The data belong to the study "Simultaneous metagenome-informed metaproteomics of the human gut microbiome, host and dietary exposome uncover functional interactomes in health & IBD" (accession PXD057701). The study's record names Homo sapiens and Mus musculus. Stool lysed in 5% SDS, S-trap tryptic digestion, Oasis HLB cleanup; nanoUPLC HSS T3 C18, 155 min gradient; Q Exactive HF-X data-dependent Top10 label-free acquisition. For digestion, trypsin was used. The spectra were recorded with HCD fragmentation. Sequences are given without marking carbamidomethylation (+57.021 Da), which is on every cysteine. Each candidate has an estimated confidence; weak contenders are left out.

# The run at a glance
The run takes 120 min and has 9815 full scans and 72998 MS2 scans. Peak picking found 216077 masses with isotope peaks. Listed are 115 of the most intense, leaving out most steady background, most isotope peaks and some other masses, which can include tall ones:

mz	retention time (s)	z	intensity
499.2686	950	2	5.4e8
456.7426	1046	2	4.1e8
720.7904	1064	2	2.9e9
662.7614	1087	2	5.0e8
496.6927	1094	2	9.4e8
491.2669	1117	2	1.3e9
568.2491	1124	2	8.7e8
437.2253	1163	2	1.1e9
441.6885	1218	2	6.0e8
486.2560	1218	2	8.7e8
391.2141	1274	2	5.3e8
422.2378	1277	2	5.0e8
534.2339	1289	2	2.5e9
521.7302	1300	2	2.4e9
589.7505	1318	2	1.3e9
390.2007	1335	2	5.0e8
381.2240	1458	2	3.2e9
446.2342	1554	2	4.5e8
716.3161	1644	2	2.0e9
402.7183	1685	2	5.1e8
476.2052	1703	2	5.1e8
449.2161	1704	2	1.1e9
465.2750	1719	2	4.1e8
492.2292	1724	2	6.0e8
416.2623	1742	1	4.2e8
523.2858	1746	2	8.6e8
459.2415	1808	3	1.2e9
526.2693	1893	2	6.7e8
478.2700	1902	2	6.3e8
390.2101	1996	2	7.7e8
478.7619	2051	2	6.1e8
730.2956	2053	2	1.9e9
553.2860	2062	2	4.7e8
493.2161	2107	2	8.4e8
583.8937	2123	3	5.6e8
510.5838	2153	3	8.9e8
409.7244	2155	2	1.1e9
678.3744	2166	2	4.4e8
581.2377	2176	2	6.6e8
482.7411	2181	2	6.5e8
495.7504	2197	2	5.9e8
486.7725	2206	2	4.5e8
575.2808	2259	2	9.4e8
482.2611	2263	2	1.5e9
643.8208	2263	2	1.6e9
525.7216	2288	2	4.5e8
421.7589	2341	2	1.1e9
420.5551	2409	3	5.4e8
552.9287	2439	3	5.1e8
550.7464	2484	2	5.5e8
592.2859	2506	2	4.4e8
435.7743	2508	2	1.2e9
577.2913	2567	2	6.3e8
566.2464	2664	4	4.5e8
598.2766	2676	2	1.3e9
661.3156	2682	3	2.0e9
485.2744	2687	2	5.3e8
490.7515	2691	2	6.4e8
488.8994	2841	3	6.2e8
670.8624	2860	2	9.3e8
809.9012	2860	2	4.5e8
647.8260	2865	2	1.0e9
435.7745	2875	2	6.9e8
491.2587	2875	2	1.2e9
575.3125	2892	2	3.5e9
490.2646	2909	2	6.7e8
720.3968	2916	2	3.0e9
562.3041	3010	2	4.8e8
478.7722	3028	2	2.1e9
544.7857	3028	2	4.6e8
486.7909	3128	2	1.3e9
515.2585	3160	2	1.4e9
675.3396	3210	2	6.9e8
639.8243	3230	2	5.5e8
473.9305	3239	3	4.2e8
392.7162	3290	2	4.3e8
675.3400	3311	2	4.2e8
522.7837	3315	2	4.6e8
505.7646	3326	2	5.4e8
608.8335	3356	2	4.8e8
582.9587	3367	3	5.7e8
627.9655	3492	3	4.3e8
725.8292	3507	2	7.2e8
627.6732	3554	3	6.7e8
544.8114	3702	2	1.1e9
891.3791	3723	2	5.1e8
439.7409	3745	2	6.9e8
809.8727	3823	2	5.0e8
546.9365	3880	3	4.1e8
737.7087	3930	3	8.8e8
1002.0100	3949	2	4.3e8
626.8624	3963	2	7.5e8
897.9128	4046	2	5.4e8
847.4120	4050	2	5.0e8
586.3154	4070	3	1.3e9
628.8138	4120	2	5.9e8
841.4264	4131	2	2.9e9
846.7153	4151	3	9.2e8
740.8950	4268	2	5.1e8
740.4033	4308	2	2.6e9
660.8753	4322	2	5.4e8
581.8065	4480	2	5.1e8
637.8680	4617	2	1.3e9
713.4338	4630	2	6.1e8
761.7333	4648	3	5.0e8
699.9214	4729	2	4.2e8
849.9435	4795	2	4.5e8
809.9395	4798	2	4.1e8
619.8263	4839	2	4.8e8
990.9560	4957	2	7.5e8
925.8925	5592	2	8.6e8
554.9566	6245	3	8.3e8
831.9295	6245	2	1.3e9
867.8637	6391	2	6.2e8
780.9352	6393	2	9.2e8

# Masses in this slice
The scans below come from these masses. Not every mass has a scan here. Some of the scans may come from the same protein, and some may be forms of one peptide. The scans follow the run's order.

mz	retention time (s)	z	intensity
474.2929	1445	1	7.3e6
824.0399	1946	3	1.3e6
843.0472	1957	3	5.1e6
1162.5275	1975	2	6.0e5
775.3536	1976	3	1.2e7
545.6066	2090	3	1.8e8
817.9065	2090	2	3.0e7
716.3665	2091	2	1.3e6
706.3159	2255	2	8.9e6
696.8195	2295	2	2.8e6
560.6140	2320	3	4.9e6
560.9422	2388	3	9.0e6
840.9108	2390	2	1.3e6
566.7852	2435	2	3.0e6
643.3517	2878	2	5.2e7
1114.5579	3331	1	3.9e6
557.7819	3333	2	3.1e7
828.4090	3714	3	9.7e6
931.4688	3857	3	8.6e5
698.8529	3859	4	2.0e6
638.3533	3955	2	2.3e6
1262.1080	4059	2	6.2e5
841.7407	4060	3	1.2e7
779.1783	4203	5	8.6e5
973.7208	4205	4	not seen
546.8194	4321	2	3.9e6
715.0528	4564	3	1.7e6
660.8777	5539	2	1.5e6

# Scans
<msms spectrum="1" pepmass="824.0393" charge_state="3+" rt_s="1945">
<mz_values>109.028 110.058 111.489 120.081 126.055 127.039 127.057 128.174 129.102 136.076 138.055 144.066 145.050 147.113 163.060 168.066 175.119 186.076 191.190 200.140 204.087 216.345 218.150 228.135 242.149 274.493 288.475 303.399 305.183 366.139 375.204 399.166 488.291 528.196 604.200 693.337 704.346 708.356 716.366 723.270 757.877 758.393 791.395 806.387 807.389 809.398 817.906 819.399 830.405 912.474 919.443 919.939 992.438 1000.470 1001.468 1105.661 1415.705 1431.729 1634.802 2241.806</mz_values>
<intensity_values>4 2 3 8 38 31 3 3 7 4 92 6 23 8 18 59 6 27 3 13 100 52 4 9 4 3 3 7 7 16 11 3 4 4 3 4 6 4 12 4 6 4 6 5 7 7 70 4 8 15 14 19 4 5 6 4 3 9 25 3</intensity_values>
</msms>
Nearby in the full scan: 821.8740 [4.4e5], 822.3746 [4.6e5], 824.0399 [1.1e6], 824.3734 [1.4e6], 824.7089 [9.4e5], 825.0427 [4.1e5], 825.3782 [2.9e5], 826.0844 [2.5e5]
Identified fragments: 147.113 [y1], 218.150 [y2], 305.183 [y3], 693.337 [y7], 830.405 [y8], 228.135 [b2], 375.204 [b3], 488.291 [b4], 129.102 [y1-H2O], 809.398 [b7-NH3], 200.140 [a2], 138.055 [ox HexNAc fragment], 144.066 [ox HexNAc fragment], 168.066 [ox HexNAc-2H2O], 186.076 [ox HexNAc-H2O], 204.087 [ox HexNAc], 366.139 [ox HexHexNAc], 528.196 [ox Hex2HexNAc], 716.366 [Y0++], 817.906 [Y1++], 919.443 [Y2++], 1000.470 [Y3++], 1431.729 [Y0], 1634.802 [Y1], 120.081 [immonium F], 919.939 [Y2++ isotope]
Rank 1: NLFLNHSETASAK carrying about 1038 Da of N-glycan of unsettled composition
Match probability: 0.90
From: Haptoglobin (Hp, Q61646, Mus musculus)

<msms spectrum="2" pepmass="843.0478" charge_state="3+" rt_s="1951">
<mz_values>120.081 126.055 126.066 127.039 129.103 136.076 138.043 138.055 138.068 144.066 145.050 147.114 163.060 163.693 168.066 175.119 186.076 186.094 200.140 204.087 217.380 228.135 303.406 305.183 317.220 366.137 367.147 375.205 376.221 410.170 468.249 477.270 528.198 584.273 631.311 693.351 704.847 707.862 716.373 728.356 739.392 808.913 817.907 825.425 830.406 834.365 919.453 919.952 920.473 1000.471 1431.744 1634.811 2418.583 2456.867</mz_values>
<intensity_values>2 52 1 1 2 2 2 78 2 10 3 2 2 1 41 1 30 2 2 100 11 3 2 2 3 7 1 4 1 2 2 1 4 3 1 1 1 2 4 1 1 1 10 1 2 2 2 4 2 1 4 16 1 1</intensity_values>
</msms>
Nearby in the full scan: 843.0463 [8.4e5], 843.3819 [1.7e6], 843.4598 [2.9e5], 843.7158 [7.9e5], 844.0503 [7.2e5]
Identified fragments: 147.114 [y1], 305.183 [y3], 376.221 [y4], 477.270 [y5], 693.351 [y7], 830.406 [y8], 228.135 [b2], 375.205 [b3], 739.392 [b6], 129.103 [y1-H2O], 200.140 [a2], 138.055 [ox HexNAc fragment], 144.066 [ox HexNAc fragment], 168.066 [ox HexNAc-2H2O], 186.076 [ox HexNAc-H2O], 204.087 [ox HexNAc], 366.137 [ox HexHexNAc], 528.198 [ox Hex2HexNAc], 716.373 [Y0++], 817.907 [Y1++], 919.453 [Y2++], 1000.471 [Y3++], 1431.744 [Y0], 1634.811 [Y1], 120.081 [immonium F], 919.952 [Y2++ isotope]
Rank 1: NLFLN(+1095.40)HSETASAK
Match probability: 0.90
From: Haptoglobin (Hp, Q61646, Mus musculus)

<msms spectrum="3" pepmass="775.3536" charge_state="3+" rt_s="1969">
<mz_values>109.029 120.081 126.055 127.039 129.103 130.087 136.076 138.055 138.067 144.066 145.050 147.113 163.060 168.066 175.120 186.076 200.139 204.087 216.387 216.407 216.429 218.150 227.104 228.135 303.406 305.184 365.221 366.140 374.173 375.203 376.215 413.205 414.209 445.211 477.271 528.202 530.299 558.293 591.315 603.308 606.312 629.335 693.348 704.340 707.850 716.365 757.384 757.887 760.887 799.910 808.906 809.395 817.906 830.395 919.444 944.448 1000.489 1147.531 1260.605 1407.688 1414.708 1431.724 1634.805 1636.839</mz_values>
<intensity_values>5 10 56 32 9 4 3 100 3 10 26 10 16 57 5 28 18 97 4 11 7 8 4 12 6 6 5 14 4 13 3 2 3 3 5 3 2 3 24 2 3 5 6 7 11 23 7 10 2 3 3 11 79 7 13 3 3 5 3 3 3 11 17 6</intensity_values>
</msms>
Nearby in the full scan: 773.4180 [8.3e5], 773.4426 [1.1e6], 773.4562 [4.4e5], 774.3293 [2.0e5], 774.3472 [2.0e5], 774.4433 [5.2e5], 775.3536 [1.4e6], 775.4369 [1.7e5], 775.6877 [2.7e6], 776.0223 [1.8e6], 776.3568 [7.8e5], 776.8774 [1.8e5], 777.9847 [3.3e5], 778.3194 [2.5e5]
Identified fragments: 147.113 [y1], 218.150 [y2], 305.184 [y3], 376.215 [y4], 477.271 [y5], 606.312 [y6], 693.348 [y7], 830.395 [y8], 944.448 [y9], 228.135 [b2], 375.203 [b3], 129.103 [y1-H2O], 130.087 [y1-NH3], 809.395 [b7-NH3], 200.139 [a2], 138.055 [ox HexNAc fragment], 144.066 [ox HexNAc fragment], 168.066 [ox HexNAc-2H2O], 186.076 [ox HexNAc-H2O], 204.087 [ox HexNAc], 366.140 [ox HexHexNAc], 528.202 [ox Hex2HexNAc], 716.365 [Y0++], 817.906 [Y1++], 919.444 [Y2++], 1000.489 [Y3++], 1431.724 [Y0], 1634.805 [Y1], 120.081 [immonium F]
Rank 1: NLFLN(+892.32)HSETASAK
Match probability: 0.90
From: Haptoglobin (Hp, Q61646, Mus musculus)

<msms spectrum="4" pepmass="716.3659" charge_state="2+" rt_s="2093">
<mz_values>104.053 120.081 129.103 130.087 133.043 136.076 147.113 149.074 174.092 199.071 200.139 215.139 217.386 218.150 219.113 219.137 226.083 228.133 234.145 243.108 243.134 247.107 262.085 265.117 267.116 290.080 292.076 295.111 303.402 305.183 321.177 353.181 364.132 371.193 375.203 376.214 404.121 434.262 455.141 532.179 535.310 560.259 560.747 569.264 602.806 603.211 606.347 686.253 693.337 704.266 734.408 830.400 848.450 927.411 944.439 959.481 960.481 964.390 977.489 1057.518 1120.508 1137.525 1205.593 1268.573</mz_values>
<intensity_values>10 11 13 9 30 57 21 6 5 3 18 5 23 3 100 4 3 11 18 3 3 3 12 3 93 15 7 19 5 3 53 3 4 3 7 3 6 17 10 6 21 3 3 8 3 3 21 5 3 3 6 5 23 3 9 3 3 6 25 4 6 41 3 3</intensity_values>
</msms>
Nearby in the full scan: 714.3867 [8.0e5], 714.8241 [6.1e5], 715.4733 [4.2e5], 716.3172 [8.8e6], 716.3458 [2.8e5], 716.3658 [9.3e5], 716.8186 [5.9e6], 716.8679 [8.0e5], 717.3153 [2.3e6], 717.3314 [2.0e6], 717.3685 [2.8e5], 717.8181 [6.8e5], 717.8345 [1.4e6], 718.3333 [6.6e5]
Identified fragments: 147.113 [y1], 218.150 [y2], 305.183 [y3], 376.214 [y4], 693.337 [y7], 830.400 [y8], 944.439 [y9], 1057.518 [y10], 602.806 [y11++], 228.133 [b2], 375.203 [b3], 129.103 [y1-H2O], 130.087 [y1-NH3], 927.411 [y9-NH3], 1268.573 [b12-NH3], 200.139 [a2], 120.081 [immonium F]
Rank 1: NLFLNHSETASAK
Match probability: 0.90
From: Haptoglobin (Hp, Q61646, Mus musculus)
Probable co-eluting peptide: YMCENQATISSK (2+, m/z 716.32): 234.145 [y2], 295.111 [b2], 321.177 [y3], 434.262 [y4], 455.141 [b3], 535.310 [y5], 606.347 [y6], 734.408 [y7], 848.450 [y8], 977.489 [y9], 1137.525 [y10]

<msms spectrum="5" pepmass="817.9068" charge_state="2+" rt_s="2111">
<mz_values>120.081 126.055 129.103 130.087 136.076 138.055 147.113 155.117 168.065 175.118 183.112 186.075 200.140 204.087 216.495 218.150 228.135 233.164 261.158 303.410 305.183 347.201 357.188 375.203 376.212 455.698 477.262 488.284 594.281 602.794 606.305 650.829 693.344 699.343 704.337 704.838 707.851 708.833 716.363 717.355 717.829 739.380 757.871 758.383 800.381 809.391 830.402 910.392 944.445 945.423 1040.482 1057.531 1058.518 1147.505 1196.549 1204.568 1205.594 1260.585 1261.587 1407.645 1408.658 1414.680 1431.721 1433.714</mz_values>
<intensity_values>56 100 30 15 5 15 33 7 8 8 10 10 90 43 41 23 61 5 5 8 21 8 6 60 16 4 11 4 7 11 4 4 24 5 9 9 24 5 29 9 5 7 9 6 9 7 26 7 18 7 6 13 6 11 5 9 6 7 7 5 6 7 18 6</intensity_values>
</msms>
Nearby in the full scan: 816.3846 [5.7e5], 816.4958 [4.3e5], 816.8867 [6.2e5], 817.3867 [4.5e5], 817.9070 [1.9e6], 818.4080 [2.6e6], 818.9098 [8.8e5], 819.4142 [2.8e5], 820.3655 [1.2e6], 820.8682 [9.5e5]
Relative to scan 4, the neutral mass is about 203.08 Da heavier. The peaks in common include that scan's b2, b3, y1, y2, y3, y4, y7 and y8. Shifted by that mass, divided by the ion's charge: that scan's y9 to 1147.505, y10 to 1260.585, y11++ to 704.337.
Identified fragments: 147.113 [y1], 218.150 [y2], 305.183 [y3], 376.212 [y4], 477.262 [y5], 606.305 [y6], 693.344 [y7], 830.402 [y8], 1147.505 [y9], 1260.585 [y10], 704.337 [y11++], 228.135 [b2], 375.203 [b3], 488.284 [b4], 129.103 [y1-H2O], 130.087 [y1-NH3], 357.188 [b3-H2O], 200.140 [a2], 347.201 [a3], 809.391 [precursor-NH3++], 233.164 [internal-LF-CO], 261.158 [internal-LF], 120.081 [immonium F], 704.838 [y11++ isotope], 1261.587 [y10 isotope]
Rank 1: NLFLN(+203.08)HSETASAK
Match probability: 0.85
Alternative assignments: something unlisted (0.15)
From: Haptoglobin (Hp, Q61646, Mus musculus)

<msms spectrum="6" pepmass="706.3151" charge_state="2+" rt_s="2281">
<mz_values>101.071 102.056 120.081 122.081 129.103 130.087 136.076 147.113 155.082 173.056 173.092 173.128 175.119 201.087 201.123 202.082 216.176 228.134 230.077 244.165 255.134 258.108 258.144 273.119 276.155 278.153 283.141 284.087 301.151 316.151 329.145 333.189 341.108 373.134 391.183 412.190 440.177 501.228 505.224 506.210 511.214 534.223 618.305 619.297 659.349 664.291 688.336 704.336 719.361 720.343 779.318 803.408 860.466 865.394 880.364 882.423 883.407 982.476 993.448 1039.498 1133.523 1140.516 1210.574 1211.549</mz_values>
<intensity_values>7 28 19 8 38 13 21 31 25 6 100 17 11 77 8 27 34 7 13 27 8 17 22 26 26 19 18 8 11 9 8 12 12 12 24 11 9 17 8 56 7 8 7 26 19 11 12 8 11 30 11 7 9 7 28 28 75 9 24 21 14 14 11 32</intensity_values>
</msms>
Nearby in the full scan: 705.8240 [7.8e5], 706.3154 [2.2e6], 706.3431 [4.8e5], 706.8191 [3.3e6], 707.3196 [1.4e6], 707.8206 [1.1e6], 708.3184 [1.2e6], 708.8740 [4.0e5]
Identified fragments: 147.113 [y1], 276.155 [y2], 391.183 [y3], 506.210 [y4], 619.297 [y5], 720.343 [y6], 883.407 [y7], 982.476 [y8], 1039.498 [y9], 1211.549 [y11], 201.087 [b2], 258.108 [b3], 373.134 [b4], 129.103 [y1-H2O], 130.087 [y1-NH3], 258.144 [y2-H2O], 865.394 [y7-H2O], 511.214 [b6-H2O], 173.092 [a2], 173.056 [internal-GD], 230.077 [internal-GDG], 329.145 [internal-GDGV], 102.056 [immonium E], 136.076 [immonium Y]
Rank 1: AEGDGVYTLN(+0.98)DEK
Match probability: 0.98
From: Haptoglobin (Hp, Q61646, Mus musculus)

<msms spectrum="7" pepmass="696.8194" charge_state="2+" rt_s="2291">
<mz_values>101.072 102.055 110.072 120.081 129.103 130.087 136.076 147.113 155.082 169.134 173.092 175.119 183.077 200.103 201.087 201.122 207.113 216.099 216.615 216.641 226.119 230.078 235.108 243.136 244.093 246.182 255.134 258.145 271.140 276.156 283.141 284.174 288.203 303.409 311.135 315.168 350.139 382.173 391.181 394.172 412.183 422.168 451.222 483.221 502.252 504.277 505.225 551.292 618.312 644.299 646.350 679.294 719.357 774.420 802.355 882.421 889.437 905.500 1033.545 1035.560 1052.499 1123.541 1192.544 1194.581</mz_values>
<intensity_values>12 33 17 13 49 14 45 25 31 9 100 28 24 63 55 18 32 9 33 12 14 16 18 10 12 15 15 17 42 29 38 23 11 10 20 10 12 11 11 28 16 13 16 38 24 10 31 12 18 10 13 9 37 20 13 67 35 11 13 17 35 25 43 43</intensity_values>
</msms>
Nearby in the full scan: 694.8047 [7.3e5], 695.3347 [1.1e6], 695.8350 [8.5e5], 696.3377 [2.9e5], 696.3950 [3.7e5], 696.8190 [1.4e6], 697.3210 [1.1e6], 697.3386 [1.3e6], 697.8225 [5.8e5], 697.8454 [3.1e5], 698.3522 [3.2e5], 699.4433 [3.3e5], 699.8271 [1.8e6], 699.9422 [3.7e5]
Relative to scan 6, the neutral mass is about 18.99 Da lighter. The peaks in common include that scan's b2, y1, y2 and y3. Moved by the same mass: scan 6's y11 to 1192.544.
Identified fragments: 147.113 [y1], 276.156 [y2], 391.181 [y3], 505.225 [y4], 618.312 [y5], 719.357 [y6], 882.421 [y7], 1192.544 [y11], 201.087 [b2], 129.103 [y1-H2O], 130.087 [y1-NH3], 258.145 [y2-H2O], 183.077 [b2-H2O], 173.092 [a2], 311.135 [internal-GD(-18.01)GV], 102.055 [immonium E], 136.076 [immonium Y]
Rank 1: AEGD(-18.01)GVYTLNDEK
Match probability: 0.85
Alternative assignments: something unlisted (0.15)
From: Haptoglobin (Hp, Q61646, Mus musculus)

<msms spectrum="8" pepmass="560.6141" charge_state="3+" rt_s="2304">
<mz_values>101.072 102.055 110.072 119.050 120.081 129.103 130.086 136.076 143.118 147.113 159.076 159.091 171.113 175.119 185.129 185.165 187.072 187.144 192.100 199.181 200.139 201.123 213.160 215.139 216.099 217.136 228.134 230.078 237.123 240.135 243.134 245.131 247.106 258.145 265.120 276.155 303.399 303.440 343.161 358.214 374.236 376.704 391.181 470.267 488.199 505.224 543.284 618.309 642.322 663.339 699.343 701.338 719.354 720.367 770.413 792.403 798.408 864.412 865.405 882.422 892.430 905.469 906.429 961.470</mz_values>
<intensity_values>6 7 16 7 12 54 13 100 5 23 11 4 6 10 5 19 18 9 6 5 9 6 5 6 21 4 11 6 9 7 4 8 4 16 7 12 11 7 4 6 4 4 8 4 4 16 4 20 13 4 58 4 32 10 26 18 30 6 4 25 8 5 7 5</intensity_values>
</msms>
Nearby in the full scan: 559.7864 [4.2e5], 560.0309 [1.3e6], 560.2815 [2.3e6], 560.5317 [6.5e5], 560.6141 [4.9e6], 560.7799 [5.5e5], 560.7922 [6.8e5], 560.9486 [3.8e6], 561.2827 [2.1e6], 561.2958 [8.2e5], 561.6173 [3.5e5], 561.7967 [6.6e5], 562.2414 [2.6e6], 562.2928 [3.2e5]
Compared with scan 6, the neutral mass is about 268.20 Da heavier. Shared peaks include that scan's y1, y2 and y3.
Identified fragments: 147.113 [y1], 276.155 [y2], 391.181 [y3], 505.224 [y4], 618.309 [y5], 719.354 [y6], 882.422 [y7], 470.267 [b4], 642.322 [b6], 699.343 [b7], 798.408 [b8], 961.470 [b9], 129.103 [y1-H2O], 130.086 [y1-NH3], 258.145 [y2-H2O], 488.199 [y4-NH3], 701.338 [y6-H2O], 864.412 [y7-H2O], 865.405 [y7-NH3], 770.413 [a8], 159.076 [internal-EG-CO], 187.072 [internal-EG], 187.144 [internal-TL-CO], 200.139 [internal-LN-CO], 215.139 [internal-TL], 228.134 [internal-LN], 230.078 [internal-ND], 237.123 [internal-YT-CO], 247.106 [internal-YT-H2O], 265.120 [internal-YT], 343.161 [internal-LND], 102.055 [immonium E], 136.076 [immonium Y]
Rank 1: LRAEGDGVYTLNDEK
Match probability: 0.99
From: Haptoglobin (Hp, Q61646, Mus musculus)

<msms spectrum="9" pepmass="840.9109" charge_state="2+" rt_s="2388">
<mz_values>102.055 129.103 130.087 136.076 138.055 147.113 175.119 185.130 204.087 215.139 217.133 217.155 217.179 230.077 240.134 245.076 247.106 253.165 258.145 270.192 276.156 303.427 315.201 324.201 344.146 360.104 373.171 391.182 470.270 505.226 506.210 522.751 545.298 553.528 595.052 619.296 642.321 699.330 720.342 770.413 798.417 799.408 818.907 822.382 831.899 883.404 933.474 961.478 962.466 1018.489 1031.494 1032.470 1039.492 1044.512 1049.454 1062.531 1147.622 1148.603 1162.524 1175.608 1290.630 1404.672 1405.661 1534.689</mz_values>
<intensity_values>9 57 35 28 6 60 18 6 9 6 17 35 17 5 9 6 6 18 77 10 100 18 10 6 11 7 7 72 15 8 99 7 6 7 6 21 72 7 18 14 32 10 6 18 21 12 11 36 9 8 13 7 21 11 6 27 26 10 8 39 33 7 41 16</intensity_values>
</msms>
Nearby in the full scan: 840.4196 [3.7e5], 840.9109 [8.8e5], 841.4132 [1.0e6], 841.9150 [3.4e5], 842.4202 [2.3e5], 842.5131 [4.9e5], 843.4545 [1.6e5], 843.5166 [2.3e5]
Against scan 8, this peptide measures about 0.99 Da heavier. Shared peaks include that scan's b4, b6, b8, b9, y1, y2 and y3. Moved by the same mass: that scan's y4 to 506.210, y5 to 619.296, y6 to 720.342, y7 to 883.404.
Identified fragments: 147.113 [y1], 276.156 [y2], 391.182 [y3], 506.210 [y4], 619.296 [y5], 720.342 [y6], 883.404 [y7], 1039.492 [y9], 270.192 [b2], 470.270 [b4], 642.321 [b6], 798.417 [b8], 961.478 [b9], 1062.531 [b10], 1175.608 [b11], 1290.630 [b12], 1405.661 [b13], 1534.689 [b14], 129.103 [y1-H2O], 130.087 [y1-NH3], 258.145 [y2-H2O], 373.171 [y3-H2O], 253.165 [b2-NH3], 324.201 [b3-NH3], 1044.512 [b10-H2O], 522.751 [b10-H2O++], 770.413 [a8], 933.474 [a9], 831.899 [precursor-H2O++], 215.139 [internal-TL], 230.077 [internal-GDG], 245.076 [internal-DE], 344.146 [internal-LN(+0.98)D], 360.104 [internal-N(+0.98)DE], 102.055 [immonium E], 136.076 [immonium Y]
Rank 1: LRAEGDGVYTLN(+0.98)DEK
Match probability: 0.99
From: Haptoglobin (Hp, Q61646, Mus musculus)

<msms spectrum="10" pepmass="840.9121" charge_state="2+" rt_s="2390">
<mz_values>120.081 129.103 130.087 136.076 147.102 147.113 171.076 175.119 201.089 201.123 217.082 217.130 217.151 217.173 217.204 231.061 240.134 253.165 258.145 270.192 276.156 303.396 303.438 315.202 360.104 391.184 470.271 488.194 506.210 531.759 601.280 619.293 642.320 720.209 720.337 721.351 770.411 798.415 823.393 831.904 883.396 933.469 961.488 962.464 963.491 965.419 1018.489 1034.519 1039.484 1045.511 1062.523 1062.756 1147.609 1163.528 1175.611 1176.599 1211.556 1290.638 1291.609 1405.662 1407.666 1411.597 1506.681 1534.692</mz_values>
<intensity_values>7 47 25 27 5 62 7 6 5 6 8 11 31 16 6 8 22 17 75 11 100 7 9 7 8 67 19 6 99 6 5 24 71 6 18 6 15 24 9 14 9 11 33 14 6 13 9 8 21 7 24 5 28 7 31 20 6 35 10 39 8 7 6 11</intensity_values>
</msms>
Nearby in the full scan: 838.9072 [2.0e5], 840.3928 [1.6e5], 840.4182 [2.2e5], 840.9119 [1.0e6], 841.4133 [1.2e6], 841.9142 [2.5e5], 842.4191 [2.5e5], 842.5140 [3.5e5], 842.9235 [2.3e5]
Same precursor as scan 9 and at about the same time. The peaks in common include scan 9's y1, y2, y3, y4, y5, y6, y7 and y9.
Identified fragments: 147.113 [y1], 276.156 [y2], 391.184 [y3], 506.210 [y4], 619.293 [y5], 720.337 [y6], 883.396 [y7], 1039.484 [y9], 1211.556 [y11], 1411.597 [y13], 270.192 [b2], 470.271 [b4], 642.320 [b6], 798.415 [b8], 961.488 [b9], 1062.523 [b10], 531.759 [b10++], 1175.611 [b11], 1290.638 [b12], 1405.662 [b13], 1534.692 [b14], 129.103 [y1-H2O], 130.087 [y1-NH3], 258.145 [y2-H2O], 488.194 [y4-H2O], 601.280 [y5-H2O], 253.165 [b2-NH3], 1045.511 [b10-NH3], 770.411 [a8], 1147.609 [a11], 831.904 [precursor-H2O++], 201.089 [internal-AE], 231.061 [internal-N(+0.98)D], 360.104 [internal-N(+0.98)DE], 136.076 [immonium Y]
Rank 1: LRAEGDGVYTLN(+0.98)DEK
Match probability: 0.99
From: Haptoglobin (Hp, Q61646, Mus musculus)

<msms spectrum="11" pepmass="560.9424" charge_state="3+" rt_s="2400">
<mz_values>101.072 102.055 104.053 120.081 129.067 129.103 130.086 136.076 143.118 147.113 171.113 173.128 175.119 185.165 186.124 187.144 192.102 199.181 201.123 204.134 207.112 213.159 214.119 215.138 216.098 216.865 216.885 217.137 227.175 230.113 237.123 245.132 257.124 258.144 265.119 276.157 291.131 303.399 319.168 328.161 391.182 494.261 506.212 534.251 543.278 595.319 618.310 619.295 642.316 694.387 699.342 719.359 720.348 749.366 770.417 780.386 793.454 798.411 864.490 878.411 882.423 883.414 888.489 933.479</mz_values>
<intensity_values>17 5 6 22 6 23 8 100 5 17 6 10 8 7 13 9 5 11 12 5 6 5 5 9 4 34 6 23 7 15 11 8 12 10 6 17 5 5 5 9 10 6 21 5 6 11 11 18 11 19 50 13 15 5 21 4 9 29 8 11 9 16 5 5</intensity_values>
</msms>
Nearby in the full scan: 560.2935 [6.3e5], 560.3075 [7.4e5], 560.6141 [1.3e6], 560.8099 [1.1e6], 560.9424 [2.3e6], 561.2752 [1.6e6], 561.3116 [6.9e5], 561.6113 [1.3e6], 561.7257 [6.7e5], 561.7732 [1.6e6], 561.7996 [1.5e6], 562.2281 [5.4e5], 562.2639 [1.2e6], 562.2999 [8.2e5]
Same neutral mass as scan 9, in a different charge state and at about the same time. Shared peaks include that scan's b8, y1, y2, y3, y4, y5, y6 and y7.
Identified fragments: 147.113 [y1], 276.157 [y2], 391.182 [y3], 506.212 [y4], 619.295 [y5], 720.348 [y6], 883.414 [y7], 642.316 [b6], 699.342 [b7], 798.411 [b8], 129.103 [y1-H2O], 130.086 [y1-NH3], 258.144 [y2-H2O], 770.417 [a8], 102.055 [immonium E], 136.076 [immonium Y]
Rank 1: LRAEGDGVYTLN(+0.98)DEK
Match probability: 0.98
From: Haptoglobin (Hp, Q61646, Mus musculus)

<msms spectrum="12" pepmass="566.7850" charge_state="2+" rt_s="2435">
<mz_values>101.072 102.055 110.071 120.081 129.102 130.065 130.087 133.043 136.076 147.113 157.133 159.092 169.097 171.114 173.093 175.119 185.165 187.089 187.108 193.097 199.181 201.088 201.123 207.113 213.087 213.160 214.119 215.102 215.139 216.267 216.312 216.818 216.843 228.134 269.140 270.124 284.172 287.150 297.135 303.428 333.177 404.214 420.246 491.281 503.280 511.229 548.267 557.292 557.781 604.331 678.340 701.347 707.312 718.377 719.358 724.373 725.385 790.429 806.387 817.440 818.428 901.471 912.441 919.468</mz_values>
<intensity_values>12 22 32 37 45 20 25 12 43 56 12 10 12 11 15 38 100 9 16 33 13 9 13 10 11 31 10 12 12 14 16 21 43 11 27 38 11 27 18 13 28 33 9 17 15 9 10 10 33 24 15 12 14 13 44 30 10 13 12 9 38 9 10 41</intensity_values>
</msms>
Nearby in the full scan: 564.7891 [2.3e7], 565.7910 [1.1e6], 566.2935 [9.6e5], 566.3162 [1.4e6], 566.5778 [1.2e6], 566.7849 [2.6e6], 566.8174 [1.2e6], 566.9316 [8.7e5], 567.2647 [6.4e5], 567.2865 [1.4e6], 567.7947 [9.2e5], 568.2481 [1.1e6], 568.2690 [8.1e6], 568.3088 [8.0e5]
Identified fragments: 147.113 [y1], 333.177 [y3], 404.214 [y4], 503.280 [y5], 604.331 [y6], 719.358 [y7], 818.428 [y8], 129.102 [y1-H2O], 130.087 [y1-NH3], 701.347 [y7-H2O], 297.135 [b2-H2O], 511.229 [b4-H2O], 101.072 [a1], 287.150 [a2], 557.781 [precursor-H2O++], 228.134 [internal-VAG], 102.055 [immonium E], 159.092 [immonium W]
Rank 1: QWVN(+0.98)TVAGEK
Match probability: 0.99
From: Haptoglobin (Hp, Q61646, Mus musculus)

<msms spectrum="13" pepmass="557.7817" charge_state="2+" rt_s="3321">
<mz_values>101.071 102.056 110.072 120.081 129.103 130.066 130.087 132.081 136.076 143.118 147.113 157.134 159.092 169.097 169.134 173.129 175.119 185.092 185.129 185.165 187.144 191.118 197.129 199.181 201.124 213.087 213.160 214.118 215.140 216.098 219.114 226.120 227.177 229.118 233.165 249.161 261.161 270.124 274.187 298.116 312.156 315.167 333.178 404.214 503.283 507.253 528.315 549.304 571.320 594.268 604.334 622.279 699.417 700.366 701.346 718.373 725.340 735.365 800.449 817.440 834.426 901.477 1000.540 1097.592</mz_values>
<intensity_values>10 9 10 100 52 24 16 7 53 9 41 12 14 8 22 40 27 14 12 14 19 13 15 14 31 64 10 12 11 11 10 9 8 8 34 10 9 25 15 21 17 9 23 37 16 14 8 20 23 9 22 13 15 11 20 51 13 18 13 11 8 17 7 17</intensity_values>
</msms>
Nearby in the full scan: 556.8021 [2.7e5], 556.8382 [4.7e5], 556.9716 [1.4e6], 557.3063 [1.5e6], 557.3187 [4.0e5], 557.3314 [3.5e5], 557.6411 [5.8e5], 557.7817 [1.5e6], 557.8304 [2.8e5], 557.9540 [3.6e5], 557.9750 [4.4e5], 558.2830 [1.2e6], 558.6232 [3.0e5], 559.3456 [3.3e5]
Against scan 12, the neutral mass is about 18.01 Da lighter. Shared peaks include that scan's y1, y3, y4, y5 and y6.
Identified fragments: 147.113 [y1], 333.178 [y3], 404.214 [y4], 503.283 [y5], 604.334 [y6], 718.373 [y7], 817.440 [y8], 298.116 [b2], 129.103 [y1-H2O], 130.087 [y1-NH3], 315.167 [y3-H2O], 700.366 [y7-H2O], 701.346 [y7-NH3], 594.268 [b5-H2O], 270.124 [a2], 101.071 [immonium Q], 102.056 [immonium E], 159.092 [immonium W]
Rank 1: (-17.03)-QWVNTVAGEK
Match probability: 0.99
From: Haptoglobin (Hp, Q61646, Mus musculus)

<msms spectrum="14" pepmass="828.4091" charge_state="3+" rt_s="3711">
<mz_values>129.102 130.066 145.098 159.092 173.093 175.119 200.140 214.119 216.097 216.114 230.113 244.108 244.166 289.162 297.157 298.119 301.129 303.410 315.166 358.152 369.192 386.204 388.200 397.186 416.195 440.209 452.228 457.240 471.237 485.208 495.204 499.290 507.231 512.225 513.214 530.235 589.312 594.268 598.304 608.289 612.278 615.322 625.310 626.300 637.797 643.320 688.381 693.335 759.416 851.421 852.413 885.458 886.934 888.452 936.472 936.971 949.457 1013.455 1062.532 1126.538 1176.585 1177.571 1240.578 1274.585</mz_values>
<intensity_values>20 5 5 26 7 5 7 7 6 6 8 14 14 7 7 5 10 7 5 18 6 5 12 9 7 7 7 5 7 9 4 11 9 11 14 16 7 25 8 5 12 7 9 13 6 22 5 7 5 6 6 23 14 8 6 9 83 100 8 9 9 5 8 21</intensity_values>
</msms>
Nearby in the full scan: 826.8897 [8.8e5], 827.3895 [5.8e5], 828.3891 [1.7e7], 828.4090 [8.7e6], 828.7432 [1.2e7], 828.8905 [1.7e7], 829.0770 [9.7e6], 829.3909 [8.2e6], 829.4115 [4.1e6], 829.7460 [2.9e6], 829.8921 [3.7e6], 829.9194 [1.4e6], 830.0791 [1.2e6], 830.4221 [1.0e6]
Identified fragments: 244.166 [y2], 589.312 [y5], 688.381 [y6], 759.416 [y7], 888.452 [y8], 1274.585 [y11], 637.797 [y11++], 851.421 [y15++], 886.934 [y16++], 936.472 [y17++], 298.119 [b2], 397.186 [b3], 612.278 [b5], 129.102 [y1-H2O], 594.268 [b5-H2O], 693.335 [b6-H2O], 369.192 [a3], 297.157 [internal-VNT-H2O], 315.166 [internal-VNT], 386.204 [internal-NTVA], 159.092 [immonium W], 936.971 [y17++ isotope]
Rank 1: (-17.03)-QWVNTVAGEKLPECEAVCGKPK
Match probability: 0.99
From: Haptoglobin (Hp, Q61646, Mus musculus)

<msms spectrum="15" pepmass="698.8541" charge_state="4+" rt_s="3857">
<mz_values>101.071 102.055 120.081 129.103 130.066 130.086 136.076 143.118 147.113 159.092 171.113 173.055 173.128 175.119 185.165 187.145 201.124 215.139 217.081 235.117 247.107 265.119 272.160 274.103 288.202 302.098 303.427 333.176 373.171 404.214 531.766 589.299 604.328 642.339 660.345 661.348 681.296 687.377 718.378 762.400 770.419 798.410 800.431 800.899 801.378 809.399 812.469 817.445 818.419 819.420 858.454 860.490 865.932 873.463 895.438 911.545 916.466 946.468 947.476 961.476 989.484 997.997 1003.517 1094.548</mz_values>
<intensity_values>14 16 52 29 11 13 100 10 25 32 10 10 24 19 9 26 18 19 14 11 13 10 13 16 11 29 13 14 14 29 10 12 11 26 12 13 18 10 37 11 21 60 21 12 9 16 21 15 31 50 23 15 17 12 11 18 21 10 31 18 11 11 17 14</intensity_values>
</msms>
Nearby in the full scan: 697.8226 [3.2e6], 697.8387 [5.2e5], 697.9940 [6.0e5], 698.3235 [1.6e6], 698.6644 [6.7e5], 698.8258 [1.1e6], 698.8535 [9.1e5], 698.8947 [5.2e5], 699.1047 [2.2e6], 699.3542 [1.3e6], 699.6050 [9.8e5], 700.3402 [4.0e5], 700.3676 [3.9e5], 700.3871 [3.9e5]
Compared with scan 8, the neutral mass is about 1112.57 Da heavier. Shared peaks include that scan's b8, b9 and y1.
Identified fragments: 147.113 [y1], 333.176 [y3], 404.214 [y4], 604.328 [y6], 718.378 [y7], 817.445 [y8], 1003.517 [y9], 809.399 [y14++], 865.932 [y15++], 916.466 [y16++], 997.997 [y17++], 798.410 [b8], 961.476 [b9], 531.766 [b10++], 895.438 [b16++], 129.103 [y1-H2O], 130.086 [y1-NH3], 130.066 [y2-NH3++], 800.899 [y14-NH3++], 989.484 [y17-NH3++], 770.419 [a8], 143.118 [internal-VA-CO], 171.113 [internal-VA], 173.055 [internal-GD], 173.128 [internal-TV-CO], 187.145 [internal-TL-CO], 201.124 [internal-TV], 215.139 [internal-TL], 247.107 [internal-YT-H2O], 265.119 [internal-YT], 272.160 [internal-TVA], 302.098 [internal-EGD], 373.171 [internal-DEK], 101.071 [immonium Q], 102.055 [immonium E], 136.076 [immonium Y], 159.092 [immonium W]
Rank 1: LRAEGDGVYTLNDEKQWVNTVAGEK
Match probability: 0.90
From: Haptoglobin (Hp, Q61646, Mus musculus)

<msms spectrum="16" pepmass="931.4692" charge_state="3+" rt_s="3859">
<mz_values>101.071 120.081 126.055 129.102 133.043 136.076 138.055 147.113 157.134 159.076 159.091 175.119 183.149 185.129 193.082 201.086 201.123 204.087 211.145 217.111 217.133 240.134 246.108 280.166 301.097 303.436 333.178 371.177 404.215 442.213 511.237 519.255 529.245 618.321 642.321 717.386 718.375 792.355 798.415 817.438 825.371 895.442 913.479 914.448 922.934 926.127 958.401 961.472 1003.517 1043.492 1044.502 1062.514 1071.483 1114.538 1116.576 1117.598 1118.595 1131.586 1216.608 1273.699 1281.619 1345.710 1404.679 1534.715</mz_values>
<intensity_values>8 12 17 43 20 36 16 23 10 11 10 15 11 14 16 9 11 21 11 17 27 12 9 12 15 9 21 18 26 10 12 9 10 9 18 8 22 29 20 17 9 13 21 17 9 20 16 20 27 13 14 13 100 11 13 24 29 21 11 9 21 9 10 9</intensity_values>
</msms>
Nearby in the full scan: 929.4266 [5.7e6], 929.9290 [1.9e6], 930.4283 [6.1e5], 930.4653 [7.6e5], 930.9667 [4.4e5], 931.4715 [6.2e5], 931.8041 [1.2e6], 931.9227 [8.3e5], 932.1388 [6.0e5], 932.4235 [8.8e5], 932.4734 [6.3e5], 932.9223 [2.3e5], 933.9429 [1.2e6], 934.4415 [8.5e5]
Same neutral mass as scan 15, at another charge and at about the same time. The peaks in common include that scan's b9, b16++, y1, y3, y4, y7, y8 and y9.
Identified fragments: 147.113 [y1], 333.178 [y3], 404.215 [y4], 718.375 [y7], 817.438 [y8], 1003.517 [y9], 1131.586 [y10], 642.321 [b6], 798.415 [b8], 961.472 [b9], 1062.514 [b10], 1404.679 [b13], 895.442 [b16++], 129.102 [y1-H2O], 1114.538 [y10-NH3], 1044.502 [b10-H2O], 101.071 [immonium Q], 136.076 [immonium Y], 159.091 [immonium W]
Rank 1: LRAEGDGVYTLNDEKQWVNTVAGEK
Match probability: 0.99
From: Haptoglobin (Hp, Q61646, Mus musculus)

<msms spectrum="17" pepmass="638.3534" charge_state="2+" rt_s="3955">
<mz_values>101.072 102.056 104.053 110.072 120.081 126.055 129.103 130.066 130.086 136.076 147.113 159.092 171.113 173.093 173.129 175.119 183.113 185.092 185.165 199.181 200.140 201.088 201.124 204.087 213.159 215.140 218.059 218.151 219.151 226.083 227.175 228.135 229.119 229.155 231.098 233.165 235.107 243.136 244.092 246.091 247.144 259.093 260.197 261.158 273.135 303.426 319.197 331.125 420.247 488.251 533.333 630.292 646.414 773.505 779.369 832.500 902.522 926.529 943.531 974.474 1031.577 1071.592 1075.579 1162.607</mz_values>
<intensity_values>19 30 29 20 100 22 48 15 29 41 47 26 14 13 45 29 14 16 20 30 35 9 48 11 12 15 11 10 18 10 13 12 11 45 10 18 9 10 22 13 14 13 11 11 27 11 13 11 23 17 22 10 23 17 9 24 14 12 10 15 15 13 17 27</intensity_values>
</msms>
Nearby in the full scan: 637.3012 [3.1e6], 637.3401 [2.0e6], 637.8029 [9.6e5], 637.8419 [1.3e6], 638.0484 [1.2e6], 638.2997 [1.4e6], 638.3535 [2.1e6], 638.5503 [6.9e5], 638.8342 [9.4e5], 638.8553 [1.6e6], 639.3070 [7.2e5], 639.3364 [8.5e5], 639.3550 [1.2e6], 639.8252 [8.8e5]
Identified fragments: 147.113 [y1], 218.151 [y2], 319.197 [y3], 420.247 [y4], 533.333 [y5], 646.414 [y6], 832.500 [y7], 1075.579 [y9], 1162.607 [y10], 201.124 [b2], 630.292 [b5], 129.103 [y1-H2O], 130.086 [y1-NH3], 200.140 [y2-H2O], 943.531 [y8-NH3], 183.113 [b2-H2O], 173.129 [a2], 331.125 [internal-SDQ], 101.072 [immonium Q], 159.092 [immonium W]
Rank 1: ISDQWLLTTAK
Match probability: 0.99
From: Haptoglobin (Hp, Q61646, Mus musculus)

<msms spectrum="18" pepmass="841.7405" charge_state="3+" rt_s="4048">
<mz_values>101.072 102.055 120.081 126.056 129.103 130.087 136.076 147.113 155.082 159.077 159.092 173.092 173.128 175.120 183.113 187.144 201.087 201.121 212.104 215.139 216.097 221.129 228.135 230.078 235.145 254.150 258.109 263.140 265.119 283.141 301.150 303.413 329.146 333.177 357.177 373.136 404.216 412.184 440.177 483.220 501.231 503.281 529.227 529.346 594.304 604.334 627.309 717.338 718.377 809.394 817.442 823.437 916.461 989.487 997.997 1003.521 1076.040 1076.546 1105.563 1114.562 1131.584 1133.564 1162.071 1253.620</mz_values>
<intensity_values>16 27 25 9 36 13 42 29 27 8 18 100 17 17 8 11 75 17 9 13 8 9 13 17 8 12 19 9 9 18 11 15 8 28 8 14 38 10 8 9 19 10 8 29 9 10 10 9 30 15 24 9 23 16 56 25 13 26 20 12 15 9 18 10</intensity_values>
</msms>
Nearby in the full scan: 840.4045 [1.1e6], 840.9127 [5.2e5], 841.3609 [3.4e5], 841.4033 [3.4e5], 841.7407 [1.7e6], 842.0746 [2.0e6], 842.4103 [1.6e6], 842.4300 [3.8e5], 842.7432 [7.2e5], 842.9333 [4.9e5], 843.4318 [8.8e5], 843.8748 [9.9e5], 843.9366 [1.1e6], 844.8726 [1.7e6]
Against scan 16, this peptide measures about 269.19 Da lighter. The peaks in common include scan 16's y1, y3, y4, y7, y8, y9 and y10. Shifted by that mass: scan 16's b6 to 373.136 (b4 here), b8 to 529.227 (b6 here).
Identified fragments: 147.113 [y1], 333.177 [y3], 404.216 [y4], 503.281 [y5], 604.334 [y6], 718.377 [y7], 817.442 [y8], 1003.521 [y9], 1131.584 [y10], 809.394 [y14++], 916.461 [y16++], 997.997 [y17++], 1076.040 [y19++], 1133.564 [y20++], 1162.071 [y21++], 201.087 [b2], 258.109 [b3], 373.136 [b4], 529.227 [b6], 129.103 [y1-H2O], 130.087 [y1-NH3], 1114.562 [y10-NH3], 989.487 [y17-NH3++], 173.092 [a2], 501.231 [a6], 187.144 [internal-TL-CO], 215.139 [internal-TL], 216.097 [internal-NT], 228.135 [internal-LN], 230.078 [internal-ND], 235.145 [internal-VY-CO], 263.140 [internal-VY], 265.119 [internal-YT], 329.146 [internal-GDGV], 357.177 [internal-VAGE], 101.072 [immonium Q], 102.055 [immonium E], 136.076 [immonium Y], 159.092 [immonium W], 1076.546 [y19++ isotope]
Rank 1: AEGDGVYTLNDEKQWVNTVAGEK
Match probability: 0.99
From: Haptoglobin (Hp, Q61646, Mus musculus)

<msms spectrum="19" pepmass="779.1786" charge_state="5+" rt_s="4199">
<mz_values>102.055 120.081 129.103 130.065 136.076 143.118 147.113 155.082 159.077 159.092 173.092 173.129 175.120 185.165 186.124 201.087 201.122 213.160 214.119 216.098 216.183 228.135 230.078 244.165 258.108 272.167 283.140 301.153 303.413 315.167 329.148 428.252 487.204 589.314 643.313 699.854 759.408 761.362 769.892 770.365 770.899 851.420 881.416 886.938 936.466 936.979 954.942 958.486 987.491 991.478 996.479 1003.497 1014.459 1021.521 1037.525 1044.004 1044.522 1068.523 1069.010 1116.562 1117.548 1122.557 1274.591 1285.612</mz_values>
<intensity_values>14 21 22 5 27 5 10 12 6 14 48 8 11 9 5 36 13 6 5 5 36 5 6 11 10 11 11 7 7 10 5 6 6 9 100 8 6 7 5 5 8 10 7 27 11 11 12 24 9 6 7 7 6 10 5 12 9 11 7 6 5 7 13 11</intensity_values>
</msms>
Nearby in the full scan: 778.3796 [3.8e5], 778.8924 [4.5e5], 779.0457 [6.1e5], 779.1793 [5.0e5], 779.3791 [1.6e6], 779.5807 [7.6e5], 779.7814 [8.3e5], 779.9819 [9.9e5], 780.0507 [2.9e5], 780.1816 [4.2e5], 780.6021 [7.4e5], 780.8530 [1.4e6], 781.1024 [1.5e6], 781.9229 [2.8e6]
Against scan 18, the neutral mass is about 1368.66 Da heavier. The peaks in common include that scan's b2, b3 and y1.
Identified fragments: 147.113 [y1], 244.165 [y2], 589.314 [y5], 1274.591 [y11], 851.420 [y15++], 886.938 [y16++], 936.466 [y17++], 201.087 [b2], 258.108 [b3], 129.103 [y1-H2O], 173.092 [a2], 228.135 [internal-VAG], 230.078 [internal-GDG], 315.167 [internal-VNT], 329.148 [internal-GDGV], 428.252 [internal-GEKL], 102.055 [immonium E], 136.076 [immonium Y], 159.092 [immonium W]
Rank 1: AEGDGVYTLNDEKQWVNTVAGEKLPECEAVCGKPK
Match probability: 0.90
From: Haptoglobin (Hp, Q61646, Mus musculus)

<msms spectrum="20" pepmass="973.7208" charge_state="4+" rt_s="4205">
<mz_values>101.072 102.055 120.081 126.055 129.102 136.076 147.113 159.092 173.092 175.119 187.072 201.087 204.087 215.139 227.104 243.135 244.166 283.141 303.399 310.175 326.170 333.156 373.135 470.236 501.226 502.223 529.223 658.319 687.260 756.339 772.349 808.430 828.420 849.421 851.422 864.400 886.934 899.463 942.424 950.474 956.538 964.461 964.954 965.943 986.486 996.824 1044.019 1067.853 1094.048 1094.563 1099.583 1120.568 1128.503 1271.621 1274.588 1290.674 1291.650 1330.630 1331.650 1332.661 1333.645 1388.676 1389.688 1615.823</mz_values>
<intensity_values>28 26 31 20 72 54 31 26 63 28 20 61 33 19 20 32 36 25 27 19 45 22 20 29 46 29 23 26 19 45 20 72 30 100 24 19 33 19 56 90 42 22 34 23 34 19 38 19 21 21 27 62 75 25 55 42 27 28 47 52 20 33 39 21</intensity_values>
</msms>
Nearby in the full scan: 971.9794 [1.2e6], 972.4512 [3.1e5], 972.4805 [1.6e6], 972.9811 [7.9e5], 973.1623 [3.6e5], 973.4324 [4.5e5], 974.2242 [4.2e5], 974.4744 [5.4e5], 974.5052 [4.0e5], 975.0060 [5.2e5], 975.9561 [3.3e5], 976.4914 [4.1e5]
The same neutral mass as scan 19, in a different charge state and at about the same time. Recurring here: scan 19's b2, y1, y2, y11, y15++ and y16++.
Identified fragments: 147.113 [y1], 244.166 [y2], 1274.588 [y11], 851.422 [y15++], 886.934 [y16++], 1044.019 [y19++], 201.087 [b2], 373.135 [b4], 529.223 [b6], 129.102 [y1-H2O], 173.092 [a2], 101.072 [immonium Q], 102.055 [immonium E], 136.076 [immonium Y], 159.092 [immonium W]
Rank 1: AEGDGVYTLNDEKQWVNTVAGEKLPECEAVCGKPK
Match probability: 0.90
From: Haptoglobin (Hp, Q61646, Mus musculus)

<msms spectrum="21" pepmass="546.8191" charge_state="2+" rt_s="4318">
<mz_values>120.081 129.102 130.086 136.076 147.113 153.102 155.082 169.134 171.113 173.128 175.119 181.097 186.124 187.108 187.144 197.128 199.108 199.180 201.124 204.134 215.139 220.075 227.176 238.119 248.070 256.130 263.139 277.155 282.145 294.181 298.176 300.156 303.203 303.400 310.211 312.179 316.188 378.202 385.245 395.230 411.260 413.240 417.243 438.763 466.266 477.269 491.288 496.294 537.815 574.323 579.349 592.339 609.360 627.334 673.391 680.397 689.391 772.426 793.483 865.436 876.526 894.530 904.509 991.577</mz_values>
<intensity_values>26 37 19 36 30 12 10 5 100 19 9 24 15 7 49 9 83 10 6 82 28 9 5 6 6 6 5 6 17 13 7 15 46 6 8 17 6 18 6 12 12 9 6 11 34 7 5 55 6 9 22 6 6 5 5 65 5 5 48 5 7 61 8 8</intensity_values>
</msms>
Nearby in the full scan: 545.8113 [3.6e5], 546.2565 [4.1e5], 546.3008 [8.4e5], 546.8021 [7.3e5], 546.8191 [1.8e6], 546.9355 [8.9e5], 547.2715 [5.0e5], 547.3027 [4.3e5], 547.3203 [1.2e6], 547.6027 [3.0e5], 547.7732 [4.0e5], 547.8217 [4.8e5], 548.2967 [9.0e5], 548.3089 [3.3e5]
Identified fragments: 147.113 [y1], 204.134 [y2], 303.203 [y3], 466.266 [y4], 579.349 [y5], 680.397 [y6], 793.483 [y7], 894.530 [y8], 991.577 [y9], 496.294 [y9++], 199.108 [b2], 300.156 [b3], 413.240 [b4], 129.102 [y1-H2O], 130.086 [y1-NH3], 186.124 [y2-H2O], 187.108 [y2-NH3], 876.526 [y8-H2O], 438.763 [y8-H2O++], 181.097 [b2-H2O], 282.145 [b3-H2O], 395.230 [b4-H2O], 609.360 [b6-H2O], 772.426 [b7-H2O], 171.113 [a2], 385.245 [a4], 537.815 [precursor-H2O++], 187.144 [internal-TL-CO], 197.128 [internal-TL-H2O], 215.139 [internal-TL], 263.139 [internal-YV], 277.155 [internal-LY], 298.176 [internal-TLT-H2O], 316.188 [internal-TLT], 378.202 [internal-TLY], 477.269 [internal-TLYV], 491.288 [internal-LTLY], 689.391 [internal-PTLTLY], 136.076 [immonium Y]
Rank 1: TPTLTLYVGK
Match probability: 0.99
From: Haptoglobin (Hp, Q61646, Mus musculus)

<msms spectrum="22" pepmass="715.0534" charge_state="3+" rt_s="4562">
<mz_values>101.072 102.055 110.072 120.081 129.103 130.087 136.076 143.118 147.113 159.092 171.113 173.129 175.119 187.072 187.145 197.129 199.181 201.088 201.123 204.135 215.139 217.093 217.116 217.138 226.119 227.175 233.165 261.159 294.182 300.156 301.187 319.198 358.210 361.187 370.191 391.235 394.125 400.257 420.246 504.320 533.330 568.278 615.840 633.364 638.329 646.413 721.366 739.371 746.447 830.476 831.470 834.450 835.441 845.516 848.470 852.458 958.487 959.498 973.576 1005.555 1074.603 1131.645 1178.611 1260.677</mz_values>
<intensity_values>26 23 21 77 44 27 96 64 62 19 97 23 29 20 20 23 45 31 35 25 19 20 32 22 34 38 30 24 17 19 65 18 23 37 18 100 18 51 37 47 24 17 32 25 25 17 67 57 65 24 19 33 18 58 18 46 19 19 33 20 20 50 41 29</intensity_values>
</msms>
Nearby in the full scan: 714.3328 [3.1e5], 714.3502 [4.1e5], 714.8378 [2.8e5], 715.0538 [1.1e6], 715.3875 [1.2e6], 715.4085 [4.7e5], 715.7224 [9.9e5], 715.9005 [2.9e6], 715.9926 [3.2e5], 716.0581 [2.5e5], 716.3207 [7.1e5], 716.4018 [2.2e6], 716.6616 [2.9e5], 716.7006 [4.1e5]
Identified fragments: 147.113 [y1], 319.198 [y3], 420.246 [y4], 533.330 [y5], 646.413 [y6], 1178.611 [y10], 638.329 [b7], 739.371 [b8], 370.191 [b8++], 852.458 [b9], 129.103 [y1-H2O], 130.087 [y1-NH3], 201.123 [y2-NH3], 301.187 [y3-H2O], 830.476 [y7-H2O], 831.470 [y7-NH3], 721.366 [b8-H2O], 361.187 [b8-H2O++], 834.450 [b9-H2O], 101.072 [immonium Q], 110.072 [immonium H], 159.092 [immonium W]
Rank 1: HGLTTGATLISDQW(+15.99)LLTTAK
Match probability: 0.40
Alternative assignments: something unlisted (0.60)
From: Haptoglobin (Hp, Q61646, Mus musculus), if the peptide is right

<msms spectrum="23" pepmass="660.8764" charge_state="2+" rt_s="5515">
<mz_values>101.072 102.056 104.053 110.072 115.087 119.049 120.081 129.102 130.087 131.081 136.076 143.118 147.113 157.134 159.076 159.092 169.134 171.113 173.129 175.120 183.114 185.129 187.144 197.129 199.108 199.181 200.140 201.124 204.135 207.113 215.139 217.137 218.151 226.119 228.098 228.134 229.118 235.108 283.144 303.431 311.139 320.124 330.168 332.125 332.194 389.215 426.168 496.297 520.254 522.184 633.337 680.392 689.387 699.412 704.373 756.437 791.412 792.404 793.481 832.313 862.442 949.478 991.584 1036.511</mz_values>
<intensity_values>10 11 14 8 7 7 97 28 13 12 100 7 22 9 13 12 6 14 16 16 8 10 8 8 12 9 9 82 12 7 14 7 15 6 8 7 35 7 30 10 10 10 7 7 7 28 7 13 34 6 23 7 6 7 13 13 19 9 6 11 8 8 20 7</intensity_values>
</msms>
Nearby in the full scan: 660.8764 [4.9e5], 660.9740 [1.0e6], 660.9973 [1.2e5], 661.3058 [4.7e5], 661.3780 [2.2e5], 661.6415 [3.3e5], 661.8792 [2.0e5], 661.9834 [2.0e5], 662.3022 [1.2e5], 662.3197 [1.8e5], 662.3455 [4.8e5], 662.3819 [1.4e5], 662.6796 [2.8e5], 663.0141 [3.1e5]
Compared with scan 21, this peptide measures about 228.11 Da heavier. Recurring here: that scan's y1, y2, y6, y7, y9 and y9++.
Identified fragments: 147.113 [y1], 204.135 [y2], 680.392 [y6], 793.481 [y7], 991.584 [y9], 496.297 [y9++], 229.118 [b2], 330.168 [b3], 129.102 [y1-H2O], 130.087 [y1-NH3], 332.194 [y6-NH3++], 201.124 [a2], 689.387 [internal-PTLTLY], 136.076 [immonium Y]
Rank 1: DITPTLTLYVGK
Match probability: 0.99
From: Haptoglobin (Hp, Q61646, Mus musculus)
Probable co-eluting peptide: YFDSFGDLSSASAIMGNAK (3+, m/z 660.97): 218.151 [y2], 311.139 [b2], 389.215 [y4], 426.168 [b3], 520.254 [y5], 633.337 [y6], 704.373 [y7], 791.412 [y8], 832.313 [b7], 862.442 [y9], 949.478 [y10], 1036.511 [y11]

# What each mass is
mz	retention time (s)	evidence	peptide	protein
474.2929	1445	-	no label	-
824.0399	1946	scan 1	NLFLNHSETASAK carrying about 1038 Da of N-glycan of unsettled composition	Hp
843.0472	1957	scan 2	NLFLN(+1095.40)HSETASAK	Hp
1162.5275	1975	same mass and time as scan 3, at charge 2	NLFLN(+892.32)HSETASAK	Hp
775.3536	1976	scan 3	NLFLN(+892.32)HSETASAK	Hp
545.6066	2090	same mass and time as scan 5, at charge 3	NLFLN(+203.08)HSETASAK	Hp
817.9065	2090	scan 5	NLFLN(+203.08)HSETASAK	Hp
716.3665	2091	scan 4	NLFLNHSETASAK	Hp
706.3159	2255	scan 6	AEGDGVYTLN(+0.98)DEK	Hp
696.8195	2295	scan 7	AEGD(-18.01)GVYTLNDEK	Hp
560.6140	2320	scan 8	LRAEGDGVYTLNDEK	Hp
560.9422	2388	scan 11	LRAEGDGVYTLN(+0.98)DEK	Hp
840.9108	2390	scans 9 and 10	LRAEGDGVYTLN(+0.98)DEK	Hp
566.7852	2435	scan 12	QWVN(+0.98)TVAGEK	Hp
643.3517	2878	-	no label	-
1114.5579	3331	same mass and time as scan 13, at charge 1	(-17.03)-QWVNTVAGEK	Hp
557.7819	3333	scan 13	(-17.03)-QWVNTVAGEK	Hp
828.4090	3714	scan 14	(-17.03)-QWVNTVAGEKLPECEAVCGKPK	Hp
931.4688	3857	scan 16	LRAEGDGVYTLNDEKQWVNTVAGEK	Hp
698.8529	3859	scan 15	LRAEGDGVYTLNDEKQWVNTVAGEK	Hp
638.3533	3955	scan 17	ISDQWLLTTAK	Hp
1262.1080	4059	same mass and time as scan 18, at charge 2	AEGDGVYTLNDEKQWVNTVAGEK	Hp
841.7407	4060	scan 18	AEGDGVYTLNDEKQWVNTVAGEK	Hp
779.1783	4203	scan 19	AEGDGVYTLNDEKQWVNTVAGEKLPECEAVCGKPK	Hp
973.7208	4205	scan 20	AEGDGVYTLNDEKQWVNTVAGEKLPECEAVCGKPK	Hp
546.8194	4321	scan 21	TPTLTLYVGK	Hp
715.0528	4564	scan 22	HGLTTGATLISDQW(+15.99)LLTTAK (only a guess)	Hp, if the peptide is right
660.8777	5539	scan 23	DITPTLTLYVGK	Hp

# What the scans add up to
- Scans 1, 2, 3, 4, 5, 6, 7, 8, 9, 10, 11, 12, 13, 14, 15, 16, 17, 18, 19, 20, 21 and 23: 11 peptides of Haptoglobin (Hp, Q61646, Mus musculus). These scans cover residues 58-94 and 133-168 of its 347 residues. Scan 22 may belong here too.